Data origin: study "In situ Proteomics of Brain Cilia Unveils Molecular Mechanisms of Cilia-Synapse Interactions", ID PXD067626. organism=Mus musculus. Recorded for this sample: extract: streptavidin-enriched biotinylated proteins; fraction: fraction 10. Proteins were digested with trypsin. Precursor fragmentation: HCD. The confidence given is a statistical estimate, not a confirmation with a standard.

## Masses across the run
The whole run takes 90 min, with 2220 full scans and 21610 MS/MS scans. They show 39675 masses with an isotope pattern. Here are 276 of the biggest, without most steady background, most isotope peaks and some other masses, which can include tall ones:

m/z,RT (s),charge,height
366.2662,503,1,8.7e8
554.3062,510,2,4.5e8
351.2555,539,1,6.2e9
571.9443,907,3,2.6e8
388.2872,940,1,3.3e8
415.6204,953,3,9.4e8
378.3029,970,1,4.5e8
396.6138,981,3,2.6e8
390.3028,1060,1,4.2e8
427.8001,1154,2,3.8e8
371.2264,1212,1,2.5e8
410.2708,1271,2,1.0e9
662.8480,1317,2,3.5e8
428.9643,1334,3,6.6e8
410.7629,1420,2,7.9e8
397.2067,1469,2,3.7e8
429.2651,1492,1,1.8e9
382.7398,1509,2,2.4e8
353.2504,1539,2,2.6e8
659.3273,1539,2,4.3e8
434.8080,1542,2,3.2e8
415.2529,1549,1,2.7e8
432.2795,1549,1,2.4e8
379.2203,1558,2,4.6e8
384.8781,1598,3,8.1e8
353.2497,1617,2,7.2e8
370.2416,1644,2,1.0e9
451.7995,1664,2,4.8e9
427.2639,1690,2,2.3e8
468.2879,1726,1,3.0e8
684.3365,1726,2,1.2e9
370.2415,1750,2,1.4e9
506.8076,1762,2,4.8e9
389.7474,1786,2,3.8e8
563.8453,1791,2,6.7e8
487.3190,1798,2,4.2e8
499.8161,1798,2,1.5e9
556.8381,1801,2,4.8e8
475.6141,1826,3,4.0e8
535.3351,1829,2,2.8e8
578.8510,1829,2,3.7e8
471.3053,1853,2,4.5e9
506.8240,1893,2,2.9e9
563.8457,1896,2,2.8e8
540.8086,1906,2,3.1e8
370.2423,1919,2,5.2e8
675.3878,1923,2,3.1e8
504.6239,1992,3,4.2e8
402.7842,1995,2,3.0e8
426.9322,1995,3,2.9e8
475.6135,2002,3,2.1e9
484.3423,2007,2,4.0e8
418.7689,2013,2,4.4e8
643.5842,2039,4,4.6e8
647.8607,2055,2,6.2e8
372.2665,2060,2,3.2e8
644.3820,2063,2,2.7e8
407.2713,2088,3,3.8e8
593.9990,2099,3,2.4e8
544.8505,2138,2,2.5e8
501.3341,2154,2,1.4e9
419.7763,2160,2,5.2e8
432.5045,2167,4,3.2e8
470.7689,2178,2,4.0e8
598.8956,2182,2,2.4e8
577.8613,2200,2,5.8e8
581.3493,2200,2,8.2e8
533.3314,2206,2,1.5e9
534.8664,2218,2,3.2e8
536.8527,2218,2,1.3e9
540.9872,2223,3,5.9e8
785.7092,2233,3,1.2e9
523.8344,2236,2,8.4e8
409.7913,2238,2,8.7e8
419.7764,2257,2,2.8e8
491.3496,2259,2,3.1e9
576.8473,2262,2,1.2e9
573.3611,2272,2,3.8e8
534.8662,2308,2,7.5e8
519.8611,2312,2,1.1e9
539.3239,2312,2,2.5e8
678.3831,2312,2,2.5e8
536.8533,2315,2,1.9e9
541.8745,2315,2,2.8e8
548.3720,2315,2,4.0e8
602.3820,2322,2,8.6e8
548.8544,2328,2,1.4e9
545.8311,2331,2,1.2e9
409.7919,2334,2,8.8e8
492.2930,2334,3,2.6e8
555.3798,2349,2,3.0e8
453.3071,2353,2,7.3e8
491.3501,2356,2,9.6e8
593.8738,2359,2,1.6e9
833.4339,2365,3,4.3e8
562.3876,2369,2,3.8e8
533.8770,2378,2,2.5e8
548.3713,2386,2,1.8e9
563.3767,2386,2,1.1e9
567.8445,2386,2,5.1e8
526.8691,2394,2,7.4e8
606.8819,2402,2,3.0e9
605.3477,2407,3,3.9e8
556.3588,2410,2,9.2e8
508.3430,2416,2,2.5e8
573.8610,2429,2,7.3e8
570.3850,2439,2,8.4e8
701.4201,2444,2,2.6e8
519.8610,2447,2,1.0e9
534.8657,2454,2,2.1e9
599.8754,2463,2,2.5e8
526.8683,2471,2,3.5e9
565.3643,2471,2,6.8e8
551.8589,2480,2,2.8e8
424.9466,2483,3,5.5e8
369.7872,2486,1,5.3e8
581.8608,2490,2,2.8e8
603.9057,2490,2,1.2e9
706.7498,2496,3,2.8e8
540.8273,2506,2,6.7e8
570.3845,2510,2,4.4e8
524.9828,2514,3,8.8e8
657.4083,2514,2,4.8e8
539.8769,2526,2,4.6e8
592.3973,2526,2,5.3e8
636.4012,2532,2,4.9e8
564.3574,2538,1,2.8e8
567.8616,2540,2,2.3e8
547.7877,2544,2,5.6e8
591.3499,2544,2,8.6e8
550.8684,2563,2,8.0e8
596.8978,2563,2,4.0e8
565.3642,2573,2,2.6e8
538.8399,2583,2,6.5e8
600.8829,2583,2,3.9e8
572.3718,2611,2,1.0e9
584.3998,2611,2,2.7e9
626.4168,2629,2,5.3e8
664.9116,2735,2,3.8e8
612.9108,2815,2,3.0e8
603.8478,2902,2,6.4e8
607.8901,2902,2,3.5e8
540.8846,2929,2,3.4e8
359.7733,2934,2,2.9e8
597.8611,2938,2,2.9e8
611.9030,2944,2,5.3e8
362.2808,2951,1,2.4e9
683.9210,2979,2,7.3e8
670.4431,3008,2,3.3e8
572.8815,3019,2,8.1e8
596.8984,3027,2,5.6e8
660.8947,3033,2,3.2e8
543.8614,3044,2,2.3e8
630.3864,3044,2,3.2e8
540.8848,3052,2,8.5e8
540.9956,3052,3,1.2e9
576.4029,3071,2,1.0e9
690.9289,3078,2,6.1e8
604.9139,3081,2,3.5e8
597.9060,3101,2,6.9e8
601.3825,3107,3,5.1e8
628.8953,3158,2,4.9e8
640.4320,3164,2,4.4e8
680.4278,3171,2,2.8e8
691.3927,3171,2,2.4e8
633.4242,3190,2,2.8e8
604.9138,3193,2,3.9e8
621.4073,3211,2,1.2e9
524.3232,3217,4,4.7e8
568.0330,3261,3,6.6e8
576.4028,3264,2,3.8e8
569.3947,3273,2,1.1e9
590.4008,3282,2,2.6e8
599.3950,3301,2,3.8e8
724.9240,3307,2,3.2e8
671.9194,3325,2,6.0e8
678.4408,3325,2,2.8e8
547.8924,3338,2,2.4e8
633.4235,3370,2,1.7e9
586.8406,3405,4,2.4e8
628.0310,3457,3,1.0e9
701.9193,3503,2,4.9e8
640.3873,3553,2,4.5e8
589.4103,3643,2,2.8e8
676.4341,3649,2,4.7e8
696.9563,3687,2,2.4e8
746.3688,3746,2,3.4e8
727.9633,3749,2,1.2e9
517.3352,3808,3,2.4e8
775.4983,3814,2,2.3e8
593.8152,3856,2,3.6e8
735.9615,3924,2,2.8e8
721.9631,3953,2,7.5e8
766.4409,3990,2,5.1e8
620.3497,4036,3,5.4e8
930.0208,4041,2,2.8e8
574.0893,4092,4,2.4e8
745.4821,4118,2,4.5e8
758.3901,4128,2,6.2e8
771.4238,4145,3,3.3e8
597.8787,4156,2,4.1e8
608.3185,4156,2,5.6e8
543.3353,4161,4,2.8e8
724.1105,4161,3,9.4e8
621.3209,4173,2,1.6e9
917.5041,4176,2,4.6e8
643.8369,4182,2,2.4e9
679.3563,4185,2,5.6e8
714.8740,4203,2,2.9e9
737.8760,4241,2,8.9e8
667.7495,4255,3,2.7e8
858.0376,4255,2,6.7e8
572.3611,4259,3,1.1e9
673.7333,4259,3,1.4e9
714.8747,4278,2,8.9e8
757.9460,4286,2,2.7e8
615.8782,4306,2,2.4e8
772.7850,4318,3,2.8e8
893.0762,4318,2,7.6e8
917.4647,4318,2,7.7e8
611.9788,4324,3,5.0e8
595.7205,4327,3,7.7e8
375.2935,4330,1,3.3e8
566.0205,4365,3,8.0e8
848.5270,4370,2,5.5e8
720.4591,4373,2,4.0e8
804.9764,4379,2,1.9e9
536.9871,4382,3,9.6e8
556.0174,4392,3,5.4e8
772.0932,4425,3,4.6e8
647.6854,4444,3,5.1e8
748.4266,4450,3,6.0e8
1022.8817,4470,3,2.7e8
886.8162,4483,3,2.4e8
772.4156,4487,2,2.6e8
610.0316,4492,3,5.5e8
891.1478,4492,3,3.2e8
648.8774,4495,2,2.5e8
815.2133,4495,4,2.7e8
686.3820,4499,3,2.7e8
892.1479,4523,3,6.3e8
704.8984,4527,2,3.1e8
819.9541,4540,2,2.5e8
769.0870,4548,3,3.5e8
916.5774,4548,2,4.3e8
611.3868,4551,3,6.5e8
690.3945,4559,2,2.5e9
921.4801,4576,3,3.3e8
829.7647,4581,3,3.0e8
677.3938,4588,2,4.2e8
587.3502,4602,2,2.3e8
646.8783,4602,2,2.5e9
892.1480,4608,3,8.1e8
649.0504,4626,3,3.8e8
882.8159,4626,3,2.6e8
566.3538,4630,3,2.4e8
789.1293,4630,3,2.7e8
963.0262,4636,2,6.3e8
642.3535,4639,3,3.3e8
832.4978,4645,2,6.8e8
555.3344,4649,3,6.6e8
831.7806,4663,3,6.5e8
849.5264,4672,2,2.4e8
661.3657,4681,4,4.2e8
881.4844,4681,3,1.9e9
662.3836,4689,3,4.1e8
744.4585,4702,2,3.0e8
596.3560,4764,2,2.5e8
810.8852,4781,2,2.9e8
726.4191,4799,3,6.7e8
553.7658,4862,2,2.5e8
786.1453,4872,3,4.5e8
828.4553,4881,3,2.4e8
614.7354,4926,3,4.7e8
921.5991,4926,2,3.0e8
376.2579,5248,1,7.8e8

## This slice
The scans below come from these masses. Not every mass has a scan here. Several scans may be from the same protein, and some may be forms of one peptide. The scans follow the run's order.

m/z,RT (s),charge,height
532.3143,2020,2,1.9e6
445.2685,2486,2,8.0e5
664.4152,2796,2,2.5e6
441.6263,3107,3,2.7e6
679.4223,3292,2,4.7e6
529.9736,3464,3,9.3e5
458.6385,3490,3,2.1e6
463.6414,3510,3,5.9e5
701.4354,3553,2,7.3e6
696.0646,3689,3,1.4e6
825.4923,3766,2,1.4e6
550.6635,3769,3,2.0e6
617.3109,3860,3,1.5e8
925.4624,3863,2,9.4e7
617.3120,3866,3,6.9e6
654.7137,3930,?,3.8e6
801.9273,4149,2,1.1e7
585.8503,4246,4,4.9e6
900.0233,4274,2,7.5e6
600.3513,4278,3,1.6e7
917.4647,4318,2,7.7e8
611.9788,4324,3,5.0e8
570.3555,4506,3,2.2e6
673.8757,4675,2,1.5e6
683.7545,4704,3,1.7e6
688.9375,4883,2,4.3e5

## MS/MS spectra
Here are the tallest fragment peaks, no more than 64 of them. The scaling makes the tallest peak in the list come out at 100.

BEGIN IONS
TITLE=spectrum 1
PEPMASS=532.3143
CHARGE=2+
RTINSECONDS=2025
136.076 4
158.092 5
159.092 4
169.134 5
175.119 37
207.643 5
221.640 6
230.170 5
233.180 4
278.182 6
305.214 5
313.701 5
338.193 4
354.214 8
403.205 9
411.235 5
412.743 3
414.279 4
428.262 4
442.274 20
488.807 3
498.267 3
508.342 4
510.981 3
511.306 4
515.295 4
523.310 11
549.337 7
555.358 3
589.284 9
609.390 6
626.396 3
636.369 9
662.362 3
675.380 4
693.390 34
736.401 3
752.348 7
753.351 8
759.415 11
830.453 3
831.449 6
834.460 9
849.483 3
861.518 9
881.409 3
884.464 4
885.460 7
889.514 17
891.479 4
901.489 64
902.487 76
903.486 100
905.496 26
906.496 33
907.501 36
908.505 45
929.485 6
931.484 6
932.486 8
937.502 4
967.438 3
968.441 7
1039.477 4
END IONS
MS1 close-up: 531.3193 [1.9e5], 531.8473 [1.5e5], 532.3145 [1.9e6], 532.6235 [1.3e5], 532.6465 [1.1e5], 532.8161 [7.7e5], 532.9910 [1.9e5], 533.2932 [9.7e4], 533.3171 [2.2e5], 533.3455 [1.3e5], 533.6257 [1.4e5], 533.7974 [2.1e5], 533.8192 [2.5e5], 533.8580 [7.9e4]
Putative IDs: {"[TMTpro]-PFSGPVR": "98%"}
Interpreted peaks: 175.119 y1; 693.390 b4; 889.514 b6; 523.310 prec-H2O++; 636.369 b3; 861.518 a6; 354.214 y3-NH3; 549.337 b2; 305.214 whole tag; 158.092 y1-NH3; 411.235 y4-NH3; 428.262 y4; 515.295 y5; 675.380 b4-H2O; 662.362 y6; 498.267 y5-NH3

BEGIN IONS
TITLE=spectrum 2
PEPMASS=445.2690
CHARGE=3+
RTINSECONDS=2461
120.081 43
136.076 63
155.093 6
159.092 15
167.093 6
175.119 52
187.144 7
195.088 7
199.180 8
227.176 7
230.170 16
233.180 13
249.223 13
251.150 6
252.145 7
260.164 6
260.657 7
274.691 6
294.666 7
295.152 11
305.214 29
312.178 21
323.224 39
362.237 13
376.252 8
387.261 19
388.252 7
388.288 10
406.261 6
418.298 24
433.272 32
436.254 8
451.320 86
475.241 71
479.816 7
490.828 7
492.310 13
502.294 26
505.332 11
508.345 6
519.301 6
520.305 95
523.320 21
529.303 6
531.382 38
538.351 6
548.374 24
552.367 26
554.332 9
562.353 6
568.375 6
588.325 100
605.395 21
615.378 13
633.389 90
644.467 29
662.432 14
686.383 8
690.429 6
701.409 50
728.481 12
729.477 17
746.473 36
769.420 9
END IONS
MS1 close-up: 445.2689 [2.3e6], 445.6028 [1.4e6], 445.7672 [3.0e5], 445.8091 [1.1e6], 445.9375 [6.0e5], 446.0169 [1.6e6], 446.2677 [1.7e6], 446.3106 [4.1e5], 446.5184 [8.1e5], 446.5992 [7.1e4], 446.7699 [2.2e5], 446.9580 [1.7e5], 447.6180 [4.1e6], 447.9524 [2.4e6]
Putative IDs: {"[TMTpro]-GASLLLYHR": "99%"}
Interpreted peaks: 588.325 y4; 520.305 b3; 633.389 b4; 475.241 y3; 136.076 imm. Y; 175.119 y1; 701.409 y5; 746.473 b5; 433.272 b2; 305.214 whole tag; 502.294 b3-H2O; 312.178 y2; 605.395 a4; 362.237 b1; 492.310 a3; 615.378 b4-H2O; 295.152 y2-NH3; 199.180 internal-LL-CO; 294.666 y4++; 227.176 internal-LL

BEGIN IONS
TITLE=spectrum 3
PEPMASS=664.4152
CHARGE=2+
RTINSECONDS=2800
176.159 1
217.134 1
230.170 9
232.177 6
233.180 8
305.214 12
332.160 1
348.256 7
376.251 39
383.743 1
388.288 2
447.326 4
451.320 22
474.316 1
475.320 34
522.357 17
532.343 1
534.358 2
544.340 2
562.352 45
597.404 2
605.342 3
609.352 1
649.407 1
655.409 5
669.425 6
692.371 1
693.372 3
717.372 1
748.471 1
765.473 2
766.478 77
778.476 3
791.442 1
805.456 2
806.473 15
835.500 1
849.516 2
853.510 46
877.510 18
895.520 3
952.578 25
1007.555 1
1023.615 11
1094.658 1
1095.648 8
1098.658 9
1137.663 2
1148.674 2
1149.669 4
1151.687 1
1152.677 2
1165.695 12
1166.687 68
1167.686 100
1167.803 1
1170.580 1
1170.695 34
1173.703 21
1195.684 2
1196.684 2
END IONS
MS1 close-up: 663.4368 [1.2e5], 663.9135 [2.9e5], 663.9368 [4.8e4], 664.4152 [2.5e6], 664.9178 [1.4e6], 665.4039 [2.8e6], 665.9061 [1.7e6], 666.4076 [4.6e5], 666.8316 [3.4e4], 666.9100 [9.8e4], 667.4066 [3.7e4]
Putative IDs: {"[TMTpro]-AVSPFAK[TMTpro]": "99%"}
Interpreted peaks: 766.478 y4; 853.510 y5; 562.352 b3; 376.251 b1; 475.320 b2; 952.578 y6; 451.320 y1; 877.510 b6; 522.357 y2; 806.473 b5; 305.214 whole tag; 348.256 a1; 669.425 y3; 655.409 prec-H2O++; 447.326 a2; 778.476 a5; 849.516 a6; 534.358 a3; 544.340 b3-H2O; 748.471 y4-H2O; 383.743 y4++; 332.160 internal-SPF; 835.500 y5-H2O

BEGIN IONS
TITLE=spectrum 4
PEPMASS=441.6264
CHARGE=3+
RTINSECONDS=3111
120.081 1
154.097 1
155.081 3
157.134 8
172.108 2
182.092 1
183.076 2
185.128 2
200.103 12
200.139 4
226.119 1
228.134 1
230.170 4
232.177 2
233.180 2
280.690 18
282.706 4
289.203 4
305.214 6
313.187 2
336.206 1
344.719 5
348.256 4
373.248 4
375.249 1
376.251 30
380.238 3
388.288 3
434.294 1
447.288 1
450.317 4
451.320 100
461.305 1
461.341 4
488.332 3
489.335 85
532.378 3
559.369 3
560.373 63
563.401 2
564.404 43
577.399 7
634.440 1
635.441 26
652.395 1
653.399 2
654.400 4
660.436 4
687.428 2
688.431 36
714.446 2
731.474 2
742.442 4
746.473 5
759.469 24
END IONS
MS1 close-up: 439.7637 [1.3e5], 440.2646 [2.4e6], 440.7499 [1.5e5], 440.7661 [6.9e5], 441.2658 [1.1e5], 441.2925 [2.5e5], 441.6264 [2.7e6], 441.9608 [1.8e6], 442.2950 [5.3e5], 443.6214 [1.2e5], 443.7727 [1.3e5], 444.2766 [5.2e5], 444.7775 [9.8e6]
Putative IDs: {"[TMTpro]-ALAQAIK[TMTpro]": "75%", "[TMTpro]-ALAQALK[TMTpro]": "20%"}
Interpreted peaks (top candidate): 451.320 y1; 489.335 b2; 560.373 b3; 564.404 y2; 688.431 b4; 376.251 b1; 635.441 y3; 759.469 b5; 200.103 internal-AQ; 157.134 internal-LA-CO; 305.214 whole tag; 746.473 y4-NH3; 461.341 a2; 282.706 y2++; 742.442 b5-NH3; 660.436 a4; 348.256 a1; 532.378 a3; 185.128 internal-LA; 731.474 a5; 172.108 internal-AQ-CO; 313.187 internal-LAQ; 434.294 y1-NH3

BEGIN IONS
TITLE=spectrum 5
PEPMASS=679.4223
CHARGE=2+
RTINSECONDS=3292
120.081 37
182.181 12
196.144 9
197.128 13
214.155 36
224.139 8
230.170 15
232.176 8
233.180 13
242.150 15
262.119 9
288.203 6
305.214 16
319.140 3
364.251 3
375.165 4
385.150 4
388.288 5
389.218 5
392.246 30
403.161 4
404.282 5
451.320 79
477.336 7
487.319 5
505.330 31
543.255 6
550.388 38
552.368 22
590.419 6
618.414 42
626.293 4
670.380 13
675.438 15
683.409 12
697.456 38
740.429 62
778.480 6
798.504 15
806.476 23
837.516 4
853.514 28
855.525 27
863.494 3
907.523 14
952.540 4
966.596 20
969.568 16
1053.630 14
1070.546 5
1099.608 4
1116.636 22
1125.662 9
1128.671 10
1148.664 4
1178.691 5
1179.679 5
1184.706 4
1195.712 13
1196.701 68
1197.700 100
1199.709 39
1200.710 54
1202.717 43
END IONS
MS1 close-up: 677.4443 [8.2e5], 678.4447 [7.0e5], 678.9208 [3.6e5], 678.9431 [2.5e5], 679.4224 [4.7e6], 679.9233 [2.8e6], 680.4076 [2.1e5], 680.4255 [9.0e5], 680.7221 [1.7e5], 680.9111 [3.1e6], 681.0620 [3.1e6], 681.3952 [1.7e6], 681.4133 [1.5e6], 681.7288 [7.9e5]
Putative IDs: {"[TMTpro]-SLIGMTK[TMTpro]": "99%"}
Interpreted peaks: 451.320 y1; 740.429 y4; 618.414 b3; 505.330 b2; 392.246 b1; 853.514 y5; 806.476 b5; 552.368 y2; 966.596 y6; 305.214 whole tag; 675.438 b4; 907.523 b6; 683.409 y3; 477.336 a2; 778.480 a5; 590.419 a3; 487.319 b2-H2O; 364.251 a1

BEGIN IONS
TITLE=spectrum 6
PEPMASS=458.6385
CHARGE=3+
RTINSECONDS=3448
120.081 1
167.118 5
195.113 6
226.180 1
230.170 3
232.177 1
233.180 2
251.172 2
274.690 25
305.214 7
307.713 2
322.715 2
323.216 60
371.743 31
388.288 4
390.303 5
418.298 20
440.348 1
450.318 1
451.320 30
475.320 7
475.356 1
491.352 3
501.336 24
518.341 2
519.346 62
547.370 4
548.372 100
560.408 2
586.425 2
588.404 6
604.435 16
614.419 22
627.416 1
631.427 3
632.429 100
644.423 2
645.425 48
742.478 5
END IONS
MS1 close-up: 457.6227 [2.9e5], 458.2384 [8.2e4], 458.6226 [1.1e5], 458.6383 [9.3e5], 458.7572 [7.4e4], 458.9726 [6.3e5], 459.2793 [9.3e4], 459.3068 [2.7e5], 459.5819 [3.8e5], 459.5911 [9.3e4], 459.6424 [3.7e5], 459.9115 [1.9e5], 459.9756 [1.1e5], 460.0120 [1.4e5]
Putative IDs: {"[TMTpro]-LTLPPPK[TMTpro]": "99%"}
Interpreted peaks: 632.429 b3; 548.372 y2; 519.346 b2; 323.216 y3++; 645.425 y3; 371.743 y4++; 451.320 y1; 274.690 y2++; 501.336 b2-H2O; 614.419 b3-H2O; 418.298 b1; 604.435 a3; 305.214 whole tag; 195.113 internal-PP; 742.478 y4; 167.118 internal-PP-CO; 390.303 a1; 491.352 a2; 627.416 y3-H2O

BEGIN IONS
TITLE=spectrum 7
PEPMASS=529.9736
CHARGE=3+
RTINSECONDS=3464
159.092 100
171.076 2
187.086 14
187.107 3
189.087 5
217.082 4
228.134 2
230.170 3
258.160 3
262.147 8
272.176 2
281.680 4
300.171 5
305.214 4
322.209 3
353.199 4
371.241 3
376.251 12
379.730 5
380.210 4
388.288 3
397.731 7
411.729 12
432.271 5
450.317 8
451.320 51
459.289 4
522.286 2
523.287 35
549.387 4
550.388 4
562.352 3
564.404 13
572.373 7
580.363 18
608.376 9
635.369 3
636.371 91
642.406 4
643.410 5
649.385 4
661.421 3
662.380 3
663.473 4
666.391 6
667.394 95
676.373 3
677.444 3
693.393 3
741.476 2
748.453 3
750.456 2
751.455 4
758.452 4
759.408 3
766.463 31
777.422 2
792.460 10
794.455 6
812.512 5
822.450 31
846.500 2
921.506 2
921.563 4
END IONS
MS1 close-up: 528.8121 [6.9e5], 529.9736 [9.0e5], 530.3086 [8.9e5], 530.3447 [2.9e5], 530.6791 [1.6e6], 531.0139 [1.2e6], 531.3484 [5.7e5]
Putative IDs: {"[TMTpro]-AM[Oxidation]LWVSEK[TMTpro]": "99%"}
Interpreted peaks: 159.092 imm. W; 667.394 y3; 636.371 b3; 451.320 y1; 523.287 b2; 822.450 b4; 766.463 y4; 580.363 y2; 376.251 b1; 608.376 a3; 572.373 b3-CH4SO; 794.455 prec++; 300.171 internal-LW; 189.087 internal-SE-CO; 758.452 b4-CH4SO; 305.214 whole tag; 217.082 internal-SE; 649.385 y3-H2O; 281.680 y2-H2O++; 459.289 b2-CH4SO; 187.107 internal-VS; 562.352 y2-H2O; 748.453 y4-H2O; 272.176 internal-LW-CO

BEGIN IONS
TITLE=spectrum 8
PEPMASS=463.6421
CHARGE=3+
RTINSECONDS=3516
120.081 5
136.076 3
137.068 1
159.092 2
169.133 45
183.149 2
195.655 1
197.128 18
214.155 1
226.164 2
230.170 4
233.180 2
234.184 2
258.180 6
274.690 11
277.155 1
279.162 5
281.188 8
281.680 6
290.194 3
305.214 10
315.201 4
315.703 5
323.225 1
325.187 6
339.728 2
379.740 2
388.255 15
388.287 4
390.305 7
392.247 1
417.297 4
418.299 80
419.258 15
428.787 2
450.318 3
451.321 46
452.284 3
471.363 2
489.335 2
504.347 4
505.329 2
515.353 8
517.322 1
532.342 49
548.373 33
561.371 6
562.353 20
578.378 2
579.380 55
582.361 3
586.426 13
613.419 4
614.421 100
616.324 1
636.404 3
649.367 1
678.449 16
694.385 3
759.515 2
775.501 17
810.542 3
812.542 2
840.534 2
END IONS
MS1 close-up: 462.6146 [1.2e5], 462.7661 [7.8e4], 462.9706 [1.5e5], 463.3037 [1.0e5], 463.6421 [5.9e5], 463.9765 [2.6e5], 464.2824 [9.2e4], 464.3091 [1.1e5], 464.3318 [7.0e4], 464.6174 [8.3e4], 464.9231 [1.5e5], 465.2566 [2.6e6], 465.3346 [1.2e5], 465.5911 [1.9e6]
Putative IDs: {"[TMTpro]-IPVPVQK[TMTpro]": "99%"}
Interpreted peaks: 614.421 b3; 418.299 b1; 579.380 y2; 451.321 y1; 169.133 internal-PV-CO; 562.353 y2-NH3; 197.128 internal-PV; 775.501 y4; 678.449 y3; 388.255 y4++; 586.426 a3; 305.214 whole tag; 515.353 b2; 390.305 a1; 561.371 y2-H2O; 325.187 internal-PVQ; 281.680 y2-NH3++; 810.542 b5; 290.194 y2++; 379.740 y4-NH3++; 226.164 y1++; 339.728 y3++

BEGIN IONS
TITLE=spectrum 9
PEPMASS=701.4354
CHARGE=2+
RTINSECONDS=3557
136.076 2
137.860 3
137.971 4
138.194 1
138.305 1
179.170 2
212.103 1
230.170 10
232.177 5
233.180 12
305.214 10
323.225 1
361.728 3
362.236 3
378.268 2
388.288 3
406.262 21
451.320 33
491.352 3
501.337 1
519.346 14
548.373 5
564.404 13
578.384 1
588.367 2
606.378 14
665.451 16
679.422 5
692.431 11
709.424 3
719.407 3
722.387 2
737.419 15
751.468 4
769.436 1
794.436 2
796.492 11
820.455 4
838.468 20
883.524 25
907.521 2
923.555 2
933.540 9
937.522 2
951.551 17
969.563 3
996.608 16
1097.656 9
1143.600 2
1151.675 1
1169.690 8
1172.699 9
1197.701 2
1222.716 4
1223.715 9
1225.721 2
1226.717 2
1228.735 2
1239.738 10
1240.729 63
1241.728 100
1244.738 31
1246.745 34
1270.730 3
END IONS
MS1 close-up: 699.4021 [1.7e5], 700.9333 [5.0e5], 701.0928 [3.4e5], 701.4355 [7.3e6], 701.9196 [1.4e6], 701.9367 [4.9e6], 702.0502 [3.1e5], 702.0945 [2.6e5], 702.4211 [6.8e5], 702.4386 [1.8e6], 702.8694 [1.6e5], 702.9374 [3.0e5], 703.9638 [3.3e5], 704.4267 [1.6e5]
Putative IDs: {"[TMTpro]-TLSMTLK[TMTpro]": "99%"}
Interpreted peaks: 451.320 y1; 883.524 y5; 406.262 b1; 838.468 b5; 951.551 b6; 996.608 y6; 665.451 y3; 737.419 b4; 519.346 b2; 606.378 b3; 564.404 y2; 796.492 y4; 692.431 prec-H2O++; 305.214 whole tag; 933.540 b6-H2O; 820.455 b5-H2O; 719.407 b4-H2O; 709.424 a4; 491.352 a2; 923.555 a6; 378.268 a1; 588.367 b3-H2O; 578.384 a3; 501.337 b2-H2O

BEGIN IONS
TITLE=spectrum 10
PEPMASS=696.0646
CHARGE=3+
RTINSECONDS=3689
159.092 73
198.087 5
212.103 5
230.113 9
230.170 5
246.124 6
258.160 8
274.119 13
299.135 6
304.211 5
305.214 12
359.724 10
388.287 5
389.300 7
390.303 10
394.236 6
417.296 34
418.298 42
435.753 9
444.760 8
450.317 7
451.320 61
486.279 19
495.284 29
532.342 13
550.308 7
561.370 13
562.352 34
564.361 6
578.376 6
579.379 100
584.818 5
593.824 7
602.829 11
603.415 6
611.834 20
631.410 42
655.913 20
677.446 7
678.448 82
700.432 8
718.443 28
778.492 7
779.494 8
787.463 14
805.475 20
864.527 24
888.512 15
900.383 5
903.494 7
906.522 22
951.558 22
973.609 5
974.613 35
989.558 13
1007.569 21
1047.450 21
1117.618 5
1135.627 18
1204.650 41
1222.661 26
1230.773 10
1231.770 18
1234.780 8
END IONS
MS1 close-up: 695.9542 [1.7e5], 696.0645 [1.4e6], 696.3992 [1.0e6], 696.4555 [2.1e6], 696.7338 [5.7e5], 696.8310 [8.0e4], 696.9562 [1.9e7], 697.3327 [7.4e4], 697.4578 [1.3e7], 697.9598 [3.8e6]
Putative IDs: {"[TMTpro]-IGGVSSTTQSWVQK[TMTpro]": "99%"}
Interpreted peaks: 579.379 y2; 678.448 y3; 159.092 imm. W; 451.320 y1; 418.298 b1; 631.410 b4; 1204.650 b10-H2O; 562.352 y2-NH3; 718.443 b5; 1222.661 b10; 864.527 y4; 906.522 b7; 951.558 y5; 1007.569 b8; 805.475 b6; 1135.627 b9; 888.512 b7-H2O; 787.463 b6-H2O; 532.342 b3; 274.119 internal-SW; 989.558 b8-H2O; 561.370 y2-H2O; 305.214 whole tag; 390.303 a1; 230.113 internal-TQ; 700.432 b5-H2O; 603.415 a4; 246.124 internal-SW-CO; 1117.618 b9-H2O; 212.103 internal-TQ-H2O

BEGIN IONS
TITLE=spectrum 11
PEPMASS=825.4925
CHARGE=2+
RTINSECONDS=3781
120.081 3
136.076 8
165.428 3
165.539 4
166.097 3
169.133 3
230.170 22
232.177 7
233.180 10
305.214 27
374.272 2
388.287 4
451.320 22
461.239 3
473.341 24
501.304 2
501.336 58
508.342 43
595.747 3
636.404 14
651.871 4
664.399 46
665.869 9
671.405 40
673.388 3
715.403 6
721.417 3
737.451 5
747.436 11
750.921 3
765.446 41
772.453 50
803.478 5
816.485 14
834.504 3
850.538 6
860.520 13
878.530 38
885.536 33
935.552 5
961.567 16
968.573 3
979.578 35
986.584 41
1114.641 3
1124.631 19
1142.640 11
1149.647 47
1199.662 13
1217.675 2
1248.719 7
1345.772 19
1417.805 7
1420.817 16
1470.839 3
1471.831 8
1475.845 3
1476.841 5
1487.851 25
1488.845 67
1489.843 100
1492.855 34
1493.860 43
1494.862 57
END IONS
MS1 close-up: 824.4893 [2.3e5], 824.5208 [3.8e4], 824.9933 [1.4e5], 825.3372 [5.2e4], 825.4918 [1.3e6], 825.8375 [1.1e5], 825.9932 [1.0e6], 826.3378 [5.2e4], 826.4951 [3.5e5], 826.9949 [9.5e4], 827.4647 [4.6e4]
Putative IDs: {"[TMTpro]-PVYTLTYGK[TMTpro]": "99%"}
Interpreted peaks: 501.336 b2; 772.453 y4; 1149.647 y7; 664.399 b3; 508.342 y2; 765.446 b4; 986.584 y6; 671.405 y3; 878.530 b5; 979.578 b6; 885.536 y5; 305.214 whole tag; 473.341 a2; 451.320 y1; 1124.631 b7-H2O; 961.567 b6-H2O; 636.404 a3; 816.485 prec-H2O++; 860.520 b5-H2O; 1199.662 b8; 747.436 b4-H2O; 1142.640 b7; 136.076 imm. Y; 1248.719 y8; 850.538 a5; 737.451 a4; 1114.641 a7; 968.573 y6-H2O; 374.272 a1

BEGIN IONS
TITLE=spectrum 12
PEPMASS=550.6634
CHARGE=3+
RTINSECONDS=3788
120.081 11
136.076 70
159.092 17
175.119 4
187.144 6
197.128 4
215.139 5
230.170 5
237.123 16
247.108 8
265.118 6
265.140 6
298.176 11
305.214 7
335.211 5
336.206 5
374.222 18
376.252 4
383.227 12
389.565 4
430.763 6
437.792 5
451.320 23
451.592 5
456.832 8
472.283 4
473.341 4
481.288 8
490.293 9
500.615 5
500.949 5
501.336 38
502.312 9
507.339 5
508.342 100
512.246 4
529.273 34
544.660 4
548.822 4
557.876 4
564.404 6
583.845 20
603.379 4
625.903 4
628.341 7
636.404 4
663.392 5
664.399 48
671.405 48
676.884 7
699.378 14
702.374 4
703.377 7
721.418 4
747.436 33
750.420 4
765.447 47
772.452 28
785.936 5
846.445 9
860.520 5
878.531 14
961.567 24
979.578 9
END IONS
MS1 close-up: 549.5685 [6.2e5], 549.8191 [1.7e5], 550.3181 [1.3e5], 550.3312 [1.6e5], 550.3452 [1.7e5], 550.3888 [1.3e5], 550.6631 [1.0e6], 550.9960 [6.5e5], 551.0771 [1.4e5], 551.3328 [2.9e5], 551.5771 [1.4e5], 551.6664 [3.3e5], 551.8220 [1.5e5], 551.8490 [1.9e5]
The same neutral mass as scan 11, in a different charge state and at about the same time. Recurring here: that scan's b3, b4, b5, b6, y1, y2, y3 and y4.
Putative IDs: {"[TMTpro]-PVYTLTYGK[TMTpro]": "99%"}
Interpreted peaks: 508.342 y2; 136.076 imm. Y; 671.405 y3; 664.399 b3; 765.447 b4; 501.336 b2; 747.436 b4-H2O; 772.452 y4; 961.567 b6-H2O; 451.320 y1; 237.123 internal-YT-CO; 878.531 b5; 979.578 b6; 247.108 internal-YT-H2O; 305.214 whole tag; 187.144 internal-TL-CO; 265.118 internal-YT; 336.206 y3++; 860.520 b5-H2O; 215.139 internal-TL; 636.404 a3; 197.128 internal-TL-H2O; 473.341 a2; 544.660 prec-H2O+++

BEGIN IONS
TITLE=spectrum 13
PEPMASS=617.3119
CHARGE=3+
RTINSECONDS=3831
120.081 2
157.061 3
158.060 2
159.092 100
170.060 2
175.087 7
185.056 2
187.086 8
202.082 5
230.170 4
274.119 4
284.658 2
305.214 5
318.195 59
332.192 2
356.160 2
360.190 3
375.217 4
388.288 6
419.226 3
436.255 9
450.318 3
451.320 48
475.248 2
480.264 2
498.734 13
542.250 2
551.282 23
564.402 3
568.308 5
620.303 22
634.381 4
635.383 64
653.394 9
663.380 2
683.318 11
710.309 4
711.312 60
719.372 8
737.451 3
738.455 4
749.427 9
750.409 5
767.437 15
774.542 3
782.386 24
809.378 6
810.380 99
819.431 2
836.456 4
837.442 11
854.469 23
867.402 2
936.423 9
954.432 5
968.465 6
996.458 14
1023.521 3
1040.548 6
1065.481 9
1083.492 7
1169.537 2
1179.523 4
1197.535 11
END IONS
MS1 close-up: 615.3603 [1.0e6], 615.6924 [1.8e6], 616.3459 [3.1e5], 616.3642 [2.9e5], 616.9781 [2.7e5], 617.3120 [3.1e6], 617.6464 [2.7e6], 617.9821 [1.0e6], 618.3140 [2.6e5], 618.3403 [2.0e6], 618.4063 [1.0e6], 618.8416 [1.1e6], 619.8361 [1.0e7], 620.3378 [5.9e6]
Putative IDs: {"[TMTpro]-MDC[Carbamidomethyl]VWSNW[Oxidation]K[TMTpro]": "90%"}
Interpreted peaks: 159.092 imm. W; 810.380 b4; 635.383 y2-H2O; 711.312 b3; 451.320 y1; 782.386 a4; 854.469 y4; 551.282 b2; 767.437 y3; 996.458 b5; 1197.535 b7; 683.318 a3; 837.442 y4-NH3; 1065.481 b6-H2O; 749.427 y3-H2O; 436.255 b1; 653.394 y2; 1083.492 b6; 1040.548 y5; 968.465 a5; 750.409 y3-NH3; 305.214 whole tag; 202.082 internal-SN; 274.119 internal-WS; 836.456 y4-H2O; 1179.523 b7-H2O; 1023.521 y5-NH3; 419.226 y4-NH3++; 1169.537 a7

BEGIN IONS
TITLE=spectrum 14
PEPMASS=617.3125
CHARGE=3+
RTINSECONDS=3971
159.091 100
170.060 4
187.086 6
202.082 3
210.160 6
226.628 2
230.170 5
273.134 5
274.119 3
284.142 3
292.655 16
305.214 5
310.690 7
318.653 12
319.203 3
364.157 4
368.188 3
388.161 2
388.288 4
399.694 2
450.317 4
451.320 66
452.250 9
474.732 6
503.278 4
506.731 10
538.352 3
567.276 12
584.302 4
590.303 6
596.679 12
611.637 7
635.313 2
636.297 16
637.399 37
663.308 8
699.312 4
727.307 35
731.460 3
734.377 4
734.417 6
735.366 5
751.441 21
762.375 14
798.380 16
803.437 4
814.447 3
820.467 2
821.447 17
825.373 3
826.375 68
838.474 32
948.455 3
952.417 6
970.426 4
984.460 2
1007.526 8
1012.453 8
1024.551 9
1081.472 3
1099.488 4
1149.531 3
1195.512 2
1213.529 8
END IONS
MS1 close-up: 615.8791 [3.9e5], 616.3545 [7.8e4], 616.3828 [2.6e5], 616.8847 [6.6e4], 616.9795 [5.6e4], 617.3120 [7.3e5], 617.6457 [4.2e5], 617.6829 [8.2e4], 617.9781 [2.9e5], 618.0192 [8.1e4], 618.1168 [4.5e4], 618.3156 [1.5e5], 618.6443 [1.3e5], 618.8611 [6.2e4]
Putative IDs: {"[TMTpro]-M[Oxidation]DC[Carbamidomethyl]VWSNWK[TMTpro]": "99%"}
Interpreted peaks: 159.091 imm. W; 826.375 b4; 451.320 y1; 637.399 y2; 727.307 b3; 838.474 y4; 751.441 y3; 821.447 y4-NH3; 798.380 a4; 762.375 b4-CH4SO; 567.276 b2; 1024.551 y5; 452.250 b1; 663.308 b3-CH4SO; 1213.529 b7; 1007.526 y5-NH3; 1012.453 b5; 310.690 y2-NH3++; 611.637 prec-NH3+++; 734.417 y3-NH3; 305.214 whole tag; 699.312 a3; 503.278 b2-CH4SO; 1099.488 b6; 1149.531 b7-CH4SO; 274.119 internal-WS; 948.455 b5-CH4SO; 1081.472 b6-H2O; 202.082 internal-SN; 319.203 y2++; 820.467 y4-H2O; 388.161 internal-WSN; 1195.512 b7-H2O; 984.460 a5

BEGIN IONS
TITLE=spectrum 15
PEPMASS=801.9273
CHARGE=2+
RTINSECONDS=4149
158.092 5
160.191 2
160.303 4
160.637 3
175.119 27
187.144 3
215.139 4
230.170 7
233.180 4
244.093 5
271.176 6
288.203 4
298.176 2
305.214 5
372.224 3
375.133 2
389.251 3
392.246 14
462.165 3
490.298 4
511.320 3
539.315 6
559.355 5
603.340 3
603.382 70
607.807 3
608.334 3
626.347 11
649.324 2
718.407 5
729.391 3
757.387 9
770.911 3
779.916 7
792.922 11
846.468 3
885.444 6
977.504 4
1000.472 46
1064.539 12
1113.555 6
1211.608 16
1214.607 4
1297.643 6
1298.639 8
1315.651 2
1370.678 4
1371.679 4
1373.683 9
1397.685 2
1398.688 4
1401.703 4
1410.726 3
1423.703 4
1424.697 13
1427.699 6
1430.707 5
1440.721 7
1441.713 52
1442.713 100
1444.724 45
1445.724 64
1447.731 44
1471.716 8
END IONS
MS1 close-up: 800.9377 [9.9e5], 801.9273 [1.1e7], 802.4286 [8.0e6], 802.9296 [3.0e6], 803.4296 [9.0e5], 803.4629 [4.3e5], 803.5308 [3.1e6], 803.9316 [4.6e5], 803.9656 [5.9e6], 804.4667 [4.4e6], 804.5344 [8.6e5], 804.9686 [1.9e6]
Putative IDs: {"[TMTpro]-SFSMQDLTTIR": "99%"}
Interpreted peaks: 603.382 y5; 1000.472 b6; 175.119 y1; 1211.608 y10; 392.246 b1; 1064.539 y9; 626.347 b3; 792.922 prec-H2O++; 757.387 b4; 1298.639 b9-H2O M+1; 539.315 b2; 1113.555 b7; 271.176 y2-NH3; 1297.643 b9-H2O; 885.444 b5; 244.093 internal-QD; 158.092 y1-NH3; 718.407 y6; 305.214 whole tag; 1214.607 b8; 977.504 y8; 288.203 y2; 490.298 y4; 215.139 internal-LT; 389.251 y3; 846.468 y7; 729.391 a4; 187.144 internal-LT-CO; 1410.726 b10-H2O; 372.224 y3-NH3; 462.165 internal-SMQD; 511.320 a2; 608.334 b3-H2O; 1315.651 b9; 375.133 internal-MQD

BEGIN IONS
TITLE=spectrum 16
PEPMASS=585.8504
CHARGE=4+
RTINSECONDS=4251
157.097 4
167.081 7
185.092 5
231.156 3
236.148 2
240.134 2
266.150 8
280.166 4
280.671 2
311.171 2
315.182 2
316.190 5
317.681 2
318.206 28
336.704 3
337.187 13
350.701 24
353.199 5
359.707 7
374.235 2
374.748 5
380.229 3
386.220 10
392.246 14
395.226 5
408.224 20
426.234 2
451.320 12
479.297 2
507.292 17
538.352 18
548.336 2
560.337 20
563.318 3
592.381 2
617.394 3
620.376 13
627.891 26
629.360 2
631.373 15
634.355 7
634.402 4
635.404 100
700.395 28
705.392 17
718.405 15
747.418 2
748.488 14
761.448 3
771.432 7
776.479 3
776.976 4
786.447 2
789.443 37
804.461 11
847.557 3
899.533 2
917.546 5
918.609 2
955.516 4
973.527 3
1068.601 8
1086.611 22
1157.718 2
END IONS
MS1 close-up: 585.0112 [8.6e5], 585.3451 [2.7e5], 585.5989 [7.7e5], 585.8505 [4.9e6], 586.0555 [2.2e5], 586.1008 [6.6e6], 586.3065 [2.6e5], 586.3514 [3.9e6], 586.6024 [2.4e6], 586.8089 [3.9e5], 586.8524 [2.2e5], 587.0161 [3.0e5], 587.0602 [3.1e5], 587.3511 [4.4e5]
Putative IDs: {"[TMTpro]-SPAASAPSLPPAAAVLPSK[TMTpro]": "99%"}
Interpreted peaks: 635.404 y3; 789.443 b6; 318.206 y3++; 700.395 b5-H2O; 627.891 y10++; 1086.611 b9; 560.337 b3; 408.224 internal-PPAAA; 538.352 y2; 507.292 internal-PPAAAV; 718.405 b5; 631.373 b4; 748.488 y4; 392.246 b1; 337.187 internal-PPAA; 451.320 y1; 1068.601 b9-H2O; 266.150 internal-PPA; 771.432 b6-H2O; 167.081 internal-PS-H2O; 917.546 y17-H2O++; 395.226 internal-PSLP; 185.092 internal-PS; 374.748 y4++; 776.976 y13++ M+1; 955.516 b8-H2O; 157.097 internal-PS-CO; 847.557 y5; 761.448 a6; 776.479 y13++; 973.527 b8; 563.318 internal-PSLPPA; 617.394 y3-H2O; 1157.718 y9; 240.134 internal-PAA; 311.171 internal-PAAA

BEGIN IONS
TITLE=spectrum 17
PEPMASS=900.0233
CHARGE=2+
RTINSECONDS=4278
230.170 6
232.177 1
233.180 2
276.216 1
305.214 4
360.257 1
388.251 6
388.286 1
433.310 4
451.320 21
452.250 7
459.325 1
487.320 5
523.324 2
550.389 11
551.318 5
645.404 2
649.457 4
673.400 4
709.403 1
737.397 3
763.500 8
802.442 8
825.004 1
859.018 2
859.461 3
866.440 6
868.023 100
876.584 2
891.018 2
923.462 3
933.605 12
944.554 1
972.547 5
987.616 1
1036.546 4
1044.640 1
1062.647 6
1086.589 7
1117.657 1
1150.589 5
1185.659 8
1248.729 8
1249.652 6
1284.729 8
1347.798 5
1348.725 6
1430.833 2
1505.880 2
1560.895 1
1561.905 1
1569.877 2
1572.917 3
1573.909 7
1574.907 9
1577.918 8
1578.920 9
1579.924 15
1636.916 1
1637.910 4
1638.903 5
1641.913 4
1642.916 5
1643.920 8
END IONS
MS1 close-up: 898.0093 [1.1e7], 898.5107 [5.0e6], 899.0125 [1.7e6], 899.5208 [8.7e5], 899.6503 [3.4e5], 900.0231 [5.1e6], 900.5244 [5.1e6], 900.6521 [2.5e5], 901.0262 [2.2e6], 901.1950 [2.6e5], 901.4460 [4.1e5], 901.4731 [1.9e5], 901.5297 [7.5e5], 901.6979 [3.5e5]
Putative IDs: {"[TMTpro]-M[Oxidation]VWEGLNVVK[TMTpro]": "99%"}
Interpreted peaks: 868.023 prec-CH4SO++; 451.320 y1; 933.605 y6; 550.389 y2; 1248.729 y8; 1185.659 b8-CH4SO; 802.442 b4-CH4SO; 763.500 y4; 1284.729 b9-CH4SO; 452.250 b1; 1086.589 b7-CH4SO; 866.440 b4; 1348.725 b9; 1249.652 b8; 1062.647 y7; 487.320 b2-CH4SO; 551.318 b2; 1347.798 y9; 1150.589 b7; 972.547 b6-CH4SO; 673.400 b3-CH4SO; 305.214 whole tag; 649.457 y3; 433.310 y1-H2O; 1036.546 b6; 737.397 b3; 923.462 b5; 859.461 b5-CH4SO; 891.018 prec-H2O++; 876.584 y5; 523.324 a2; 709.403 a3; 1044.640 y7-H2O

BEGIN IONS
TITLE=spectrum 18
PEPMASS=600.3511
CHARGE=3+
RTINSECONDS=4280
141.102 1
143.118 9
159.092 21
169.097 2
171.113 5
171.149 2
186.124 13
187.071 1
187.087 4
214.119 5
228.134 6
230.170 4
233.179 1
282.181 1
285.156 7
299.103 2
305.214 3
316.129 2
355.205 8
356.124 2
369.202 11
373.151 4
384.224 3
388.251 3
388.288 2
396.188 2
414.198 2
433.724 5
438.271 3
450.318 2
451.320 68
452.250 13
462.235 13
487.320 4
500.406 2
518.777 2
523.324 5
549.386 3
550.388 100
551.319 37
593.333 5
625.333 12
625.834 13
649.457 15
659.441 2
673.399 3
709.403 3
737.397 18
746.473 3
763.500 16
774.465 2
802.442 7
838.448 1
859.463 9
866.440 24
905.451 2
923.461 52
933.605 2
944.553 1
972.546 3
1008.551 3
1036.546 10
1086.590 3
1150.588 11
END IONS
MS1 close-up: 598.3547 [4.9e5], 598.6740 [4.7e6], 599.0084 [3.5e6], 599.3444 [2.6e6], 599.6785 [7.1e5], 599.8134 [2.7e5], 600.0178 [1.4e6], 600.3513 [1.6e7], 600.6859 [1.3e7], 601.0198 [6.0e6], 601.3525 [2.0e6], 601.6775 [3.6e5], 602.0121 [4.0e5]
The same neutral mass as scan 17, at another charge and at about the same time. Shared peaks include that scan's b5, b6, b7, y1, y2, y3, y4 and y6.
Putative IDs: {"[TMTpro]-M[Oxidation]VWEGLNVVK[TMTpro]": "99%"}
Interpreted peaks: 550.388 y2; 451.320 y1; 923.461 b5; 551.319 b2; 866.440 b4; 159.092 imm. W; 737.397 b3; 763.500 y4; 649.457 y3; 186.124 internal-NV-CO; 452.250 b1; 1150.588 b7; 1036.546 b6; 143.118 internal-GL-CO; 859.463 b5-CH4SO; 285.156 internal-GLN; 802.442 b4-CH4SO; 228.134 internal-LN; 214.119 internal-NV; 171.113 internal-GL; 523.324 a2; 373.151 internal-WEG; 487.320 b2-CH4SO; 673.399 b3-CH4SO; 305.214 whole tag; 1086.590 b7-CH4SO; 972.546 b6-CH4SO; 746.473 y4-NH3; 709.403 a3; 384.224 internal-GLNV; 1008.551 a6; 316.129 internal-WE; 933.605 y6; 905.451 b5-H2O; 414.198 internal-EGLN; 838.448 a4; 187.071 internal-EG

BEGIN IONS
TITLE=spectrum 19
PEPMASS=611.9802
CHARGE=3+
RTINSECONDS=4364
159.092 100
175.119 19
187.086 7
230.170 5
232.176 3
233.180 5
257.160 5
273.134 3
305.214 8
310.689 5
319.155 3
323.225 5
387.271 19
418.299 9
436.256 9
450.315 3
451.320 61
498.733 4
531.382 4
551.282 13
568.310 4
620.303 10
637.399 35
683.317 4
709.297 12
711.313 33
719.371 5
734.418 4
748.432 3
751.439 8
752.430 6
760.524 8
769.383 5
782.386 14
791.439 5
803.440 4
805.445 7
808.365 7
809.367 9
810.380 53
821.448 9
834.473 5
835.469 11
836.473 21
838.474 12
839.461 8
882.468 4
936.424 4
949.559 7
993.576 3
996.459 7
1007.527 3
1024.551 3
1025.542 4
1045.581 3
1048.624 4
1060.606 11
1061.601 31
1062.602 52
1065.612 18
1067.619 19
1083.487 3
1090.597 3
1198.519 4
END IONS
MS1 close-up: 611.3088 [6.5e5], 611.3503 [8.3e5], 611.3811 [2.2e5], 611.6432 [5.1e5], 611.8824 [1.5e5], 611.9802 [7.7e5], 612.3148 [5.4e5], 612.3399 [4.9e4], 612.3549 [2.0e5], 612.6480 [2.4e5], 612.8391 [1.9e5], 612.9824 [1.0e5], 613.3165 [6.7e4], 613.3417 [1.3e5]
Relative to scan 13, this peptide measures about 16.00 Da lighter. Shared peaks include that scan's b1, b2, b3, b4, b5, b6 and y1. Shifted by that mass: scan 13's y2 to 637.399, y3 to 751.439, y4 to 838.474, y5 to 1024.551.
Putative IDs: {"[TMTpro]-MDC[Carbamidomethyl]VWSNWK[TMTpro]": "99%"}
Interpreted peaks: 159.092 imm. W; 451.320 y1; 810.380 b4; 637.399 y2; 711.313 b3; 782.386 a4; 551.282 b2; 838.474 y4; 821.448 y4-NH3; 436.256 b1; 751.439 y3; 305.214 whole tag; 996.459 b5; 310.689 y2-NH3++; 683.317 a3; 734.418 y3-NH3; 1007.527 y5-NH3; 1083.487 b6; 1024.551 y5

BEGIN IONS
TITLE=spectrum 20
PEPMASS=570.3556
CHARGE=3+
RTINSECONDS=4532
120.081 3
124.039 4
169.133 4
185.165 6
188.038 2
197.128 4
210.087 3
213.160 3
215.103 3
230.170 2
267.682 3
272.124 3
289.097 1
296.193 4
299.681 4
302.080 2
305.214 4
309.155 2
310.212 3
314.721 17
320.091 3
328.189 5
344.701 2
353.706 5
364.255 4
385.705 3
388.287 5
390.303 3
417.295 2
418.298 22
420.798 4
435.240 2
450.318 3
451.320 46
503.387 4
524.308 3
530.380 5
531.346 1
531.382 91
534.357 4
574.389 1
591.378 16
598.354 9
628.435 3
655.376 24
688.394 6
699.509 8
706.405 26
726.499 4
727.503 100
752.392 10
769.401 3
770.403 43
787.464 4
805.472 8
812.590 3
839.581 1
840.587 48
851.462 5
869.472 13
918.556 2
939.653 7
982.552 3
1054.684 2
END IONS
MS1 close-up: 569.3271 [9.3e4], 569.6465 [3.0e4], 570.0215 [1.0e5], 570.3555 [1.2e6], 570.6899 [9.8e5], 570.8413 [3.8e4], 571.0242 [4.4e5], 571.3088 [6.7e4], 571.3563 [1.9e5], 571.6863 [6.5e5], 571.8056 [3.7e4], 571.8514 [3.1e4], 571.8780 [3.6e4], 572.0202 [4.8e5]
Putative IDs: {"[TMTpro]-LIPVLVN[Deamidated]GM[Oxidation]K[TMTpro]": "99%"}
Interpreted peaks: 727.503 b4; 531.382 b2; 840.587 b5; 451.320 y1; 770.403 y4; 706.405 y4-CH4SO; 655.376 y3; 418.298 b1; 591.378 y3-CH4SO; 869.472 y5; 752.392 y4-H2O; 598.354 y2; 699.509 a4; 805.472 y5-CH4SO; 939.653 b6; 185.165 internal-VL-CO; 328.189 y3++; 353.706 y4-CH4SO++; 305.214 whole tag; 197.128 internal-PV; 534.357 y2-CH4SO; 169.133 internal-PV-CO; 299.681 y2++; 296.193 y3-CH4SO++; 503.387 a2; 310.212 internal-IPV; 390.303 a1; 524.308 internal-PVLVN[Deamidated]; 267.682 y2-CH4SO++; 320.091 internal-N[Deamidated]GM[Oxidation]; 272.124 internal-VN[Deamidated]G; 628.435 b3; 982.552 y6; 213.160 internal-VL; 812.590 a5; 385.705 y4++; 215.103 internal-VN[Deamidated]; 1054.684 b7; 435.240 y5++; 918.556 y6-CH4SO

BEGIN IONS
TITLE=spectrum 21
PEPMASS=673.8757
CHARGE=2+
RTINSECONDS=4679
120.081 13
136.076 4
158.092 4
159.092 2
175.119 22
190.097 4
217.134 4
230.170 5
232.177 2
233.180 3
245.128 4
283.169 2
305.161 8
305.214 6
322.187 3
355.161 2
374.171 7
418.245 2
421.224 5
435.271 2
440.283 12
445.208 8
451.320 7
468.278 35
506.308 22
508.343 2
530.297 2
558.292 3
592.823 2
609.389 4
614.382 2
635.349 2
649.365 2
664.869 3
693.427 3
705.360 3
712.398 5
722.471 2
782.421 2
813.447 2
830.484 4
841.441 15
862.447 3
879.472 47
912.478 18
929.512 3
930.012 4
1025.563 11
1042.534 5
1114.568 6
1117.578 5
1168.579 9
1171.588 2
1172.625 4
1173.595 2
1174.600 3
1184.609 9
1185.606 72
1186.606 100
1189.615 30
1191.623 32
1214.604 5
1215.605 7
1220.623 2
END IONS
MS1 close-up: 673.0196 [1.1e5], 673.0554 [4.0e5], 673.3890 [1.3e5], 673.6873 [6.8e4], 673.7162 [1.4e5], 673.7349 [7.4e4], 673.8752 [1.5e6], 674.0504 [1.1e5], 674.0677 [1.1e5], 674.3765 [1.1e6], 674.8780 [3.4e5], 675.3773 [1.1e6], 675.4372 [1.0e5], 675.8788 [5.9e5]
Putative IDs: {"[TMTpro]-YPFEALFR": "99%"}
Interpreted peaks: 879.472 y7; 468.278 b1; 506.308 y4; 175.119 y1; 912.478 b5; 841.441 b4; 120.081 imm. F; 440.283 a1; 1025.563 b6; 445.208 internal-PFEA; 305.161 y2-NH3; 374.171 internal-PFE; 305.214 whole tag; 712.398 b3; 136.076 imm. Y; 158.092 y1-NH3; 1172.625 b7; 558.292 internal-PFEAL; 862.447 y7-NH3; 322.187 y2; 664.869 prec-H2O++; 705.360 internal-PFEALF; 435.271 y3; 782.421 y6; 418.245 y3-NH3; 635.349 y5; 813.447 a4

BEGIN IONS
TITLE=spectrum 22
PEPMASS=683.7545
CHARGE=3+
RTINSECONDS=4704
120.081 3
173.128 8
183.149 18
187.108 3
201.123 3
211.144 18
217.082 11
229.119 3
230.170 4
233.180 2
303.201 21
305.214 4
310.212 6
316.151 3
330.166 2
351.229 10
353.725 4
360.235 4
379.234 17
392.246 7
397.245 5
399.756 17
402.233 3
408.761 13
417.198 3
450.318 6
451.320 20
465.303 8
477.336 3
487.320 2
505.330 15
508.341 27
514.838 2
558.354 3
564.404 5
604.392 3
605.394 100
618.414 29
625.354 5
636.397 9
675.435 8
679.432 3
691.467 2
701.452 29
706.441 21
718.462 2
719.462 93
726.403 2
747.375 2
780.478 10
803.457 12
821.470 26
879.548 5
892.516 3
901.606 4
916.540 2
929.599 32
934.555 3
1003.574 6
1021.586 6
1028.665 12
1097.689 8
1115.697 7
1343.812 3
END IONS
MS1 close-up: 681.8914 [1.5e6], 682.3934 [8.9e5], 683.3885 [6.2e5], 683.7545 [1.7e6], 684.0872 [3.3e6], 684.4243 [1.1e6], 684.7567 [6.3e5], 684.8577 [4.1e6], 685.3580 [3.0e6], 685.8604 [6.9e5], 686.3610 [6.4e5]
Putative IDs: {"[TMTpro]-SILTPLVSLDTPGK[TMTpro]": "99%"}
Interpreted peaks: 605.394 y3; 719.462 b4; 929.599 b6; 701.452 b4-H2O; 618.414 b3; 508.341 y2; 821.470 y5; 706.441 y4; 303.201 y3++; 451.320 y1; 211.144 internal-PL; 183.149 internal-PL-CO; 505.330 b2; 1028.665 b7; 803.457 y5-H2O; 217.082 internal-DT; 173.128 internal-SL-CO; 1097.689 b8-H2O; 392.246 b1; 1115.697 b8; 1021.586 y7; 310.212 internal-PLV; 1003.574 y7-H2O; 625.354 internal-PLVSLD; 397.245 internal-PLVS; 353.725 y4++; 305.214 whole tag; 901.606 a6; 316.151 internal-SLD; 417.198 internal-SLDT; 402.233 y5-H2O++; 201.123 internal-SL; 187.108 internal-VS; 934.555 y6; 229.119 internal-LD; 477.336 a2; 1343.812 b10; 330.166 internal-LDT; 691.467 a4; 916.540 y6-H2O; 487.320 b2-H2O

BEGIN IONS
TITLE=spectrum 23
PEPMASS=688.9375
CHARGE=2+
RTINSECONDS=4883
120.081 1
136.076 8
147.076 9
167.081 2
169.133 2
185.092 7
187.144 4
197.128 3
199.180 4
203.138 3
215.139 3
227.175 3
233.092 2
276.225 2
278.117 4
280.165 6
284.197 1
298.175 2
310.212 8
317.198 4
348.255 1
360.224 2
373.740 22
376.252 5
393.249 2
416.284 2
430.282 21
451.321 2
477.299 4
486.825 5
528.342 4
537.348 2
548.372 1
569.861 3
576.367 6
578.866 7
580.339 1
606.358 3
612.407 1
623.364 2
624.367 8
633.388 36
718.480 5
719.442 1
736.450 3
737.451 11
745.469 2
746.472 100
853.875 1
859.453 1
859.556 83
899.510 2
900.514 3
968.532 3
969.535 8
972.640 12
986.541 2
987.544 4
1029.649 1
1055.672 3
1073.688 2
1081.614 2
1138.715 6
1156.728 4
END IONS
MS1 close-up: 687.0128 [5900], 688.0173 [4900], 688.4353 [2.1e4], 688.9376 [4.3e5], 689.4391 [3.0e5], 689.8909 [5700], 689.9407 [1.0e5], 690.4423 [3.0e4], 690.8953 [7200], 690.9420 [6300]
Putative IDs: {"[TMTpro]-ATVGILITTIA": "99%"}
Interpreted peaks: 746.472 b5; 859.556 b6; 633.388 b4; 972.640 b7; 576.367 b3; 376.252 b1; 718.480 a5; 477.299 b2; 187.144 internal-IT-CO; 1156.728 b9-H2O; 199.180 internal-IL-CO; 227.175 internal-IL; 215.139 internal-IT; 197.128 internal-IT-H2O; 203.138 y2; 1055.672 b8-H2O; 1073.688 b8; 348.255 a1; 284.197 internal-GIL; 548.372 a3

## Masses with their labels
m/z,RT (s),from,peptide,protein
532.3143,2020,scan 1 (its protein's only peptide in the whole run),[TMTpro]-PFSGPVR,Osbpl3 (rests on one peptide)
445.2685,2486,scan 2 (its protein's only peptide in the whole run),[TMTpro]-GASLLLYHR,Srgap1 (or a close relative) (rests on one peptide)
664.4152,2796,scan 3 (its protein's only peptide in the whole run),[TMTpro]-AVSPFAK[TMTpro],Inpp5f (rests on one peptide)
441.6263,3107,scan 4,[TMTpro]-ALAQAIK[TMTpro] (I or L uncertain),Epb41l3 (or a close relative)
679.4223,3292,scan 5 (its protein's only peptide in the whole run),[TMTpro]-SLIGMTK[TMTpro],Snx1 (rests on one peptide)
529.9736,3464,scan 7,[TMTpro]-AM[Oxidation]LWVSEK[TMTpro],Pfkl
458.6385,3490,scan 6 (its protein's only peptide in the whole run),[TMTpro]-LTLPPPK[TMTpro],Fmn2 (or a close relative) (rests on one peptide)
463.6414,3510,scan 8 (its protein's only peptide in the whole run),[TMTpro]-IPVPVQK[TMTpro],Prpf38b (rests on one peptide)
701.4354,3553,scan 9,[TMTpro]-TLSMTLK[TMTpro],Vps52
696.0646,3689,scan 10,[TMTpro]-IGGVSSTTQSWVQK[TMTpro],Epb41l3
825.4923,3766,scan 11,[TMTpro]-PVYTLTYGK[TMTpro],Dip2b
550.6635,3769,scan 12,[TMTpro]-PVYTLTYGK[TMTpro],Dip2b
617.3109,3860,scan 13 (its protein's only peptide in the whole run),[TMTpro]-MDC[Carbamidomethyl]VWSNW[Oxidation]K[TMTpro],Rtn1 (rests on one peptide)
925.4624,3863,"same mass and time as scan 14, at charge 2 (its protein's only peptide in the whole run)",[TMTpro]-M[Oxidation]DC[Carbamidomethyl]VWSNWK[TMTpro],Rtn1 (rests on one peptide)
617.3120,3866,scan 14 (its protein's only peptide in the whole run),[TMTpro]-M[Oxidation]DC[Carbamidomethyl]VWSNWK[TMTpro],Rtn1 (rests on one peptide)
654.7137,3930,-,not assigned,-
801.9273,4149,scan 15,[TMTpro]-SFSMQDLTTIR,Reep1
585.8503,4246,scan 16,[TMTpro]-SPAASAPSLPPAAAVLPSK[TMTpro],Rtn4
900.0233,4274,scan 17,[TMTpro]-M[Oxidation]VWEGLNVVK[TMTpro],Nme2 (or a close relative)
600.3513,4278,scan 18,[TMTpro]-M[Oxidation]VWEGLNVVK[TMTpro],Nme2 (or a close relative)
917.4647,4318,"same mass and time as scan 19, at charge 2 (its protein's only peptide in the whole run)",[TMTpro]-MDC[Carbamidomethyl]VWSNWK[TMTpro],Rtn1 (rests on one peptide)
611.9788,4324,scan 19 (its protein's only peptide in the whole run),[TMTpro]-MDC[Carbamidomethyl]VWSNWK[TMTpro],Rtn1 (rests on one peptide)
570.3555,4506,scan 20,[TMTpro]-LIPVLVN[Deamidated]GM[Oxidation]K[TMTpro],Tnpo1
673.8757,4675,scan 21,[TMTpro]-YPFEALFR,Vps52
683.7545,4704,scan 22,[TMTpro]-SILTPLVSLDTPGK[TMTpro],Glod4
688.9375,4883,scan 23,[TMTpro]-ATVGILITTIA,Tnpo1

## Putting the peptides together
- Scans 4 and 10: 2 peptides of Band 4.1-like protein 3 (Epb41l3, Q9WV92). These scans cover residues 651-664 and 894-900 of its 929 residues. 1 of the peptides could also come from a close relative.
- Scans 9 and 21: 2 peptides of Vacuolar protein sorting-associated protein 52 homolog (Vps52, Q8C754). These scans cover residues 376-383 and 422-428 of its 723 residues.
- Scans 20 and 23: 2 peptides of Transportin-1 (Tnpo1, Q8BFY9). These scans cover residues 116-126 and 308-317 of its 898 residues.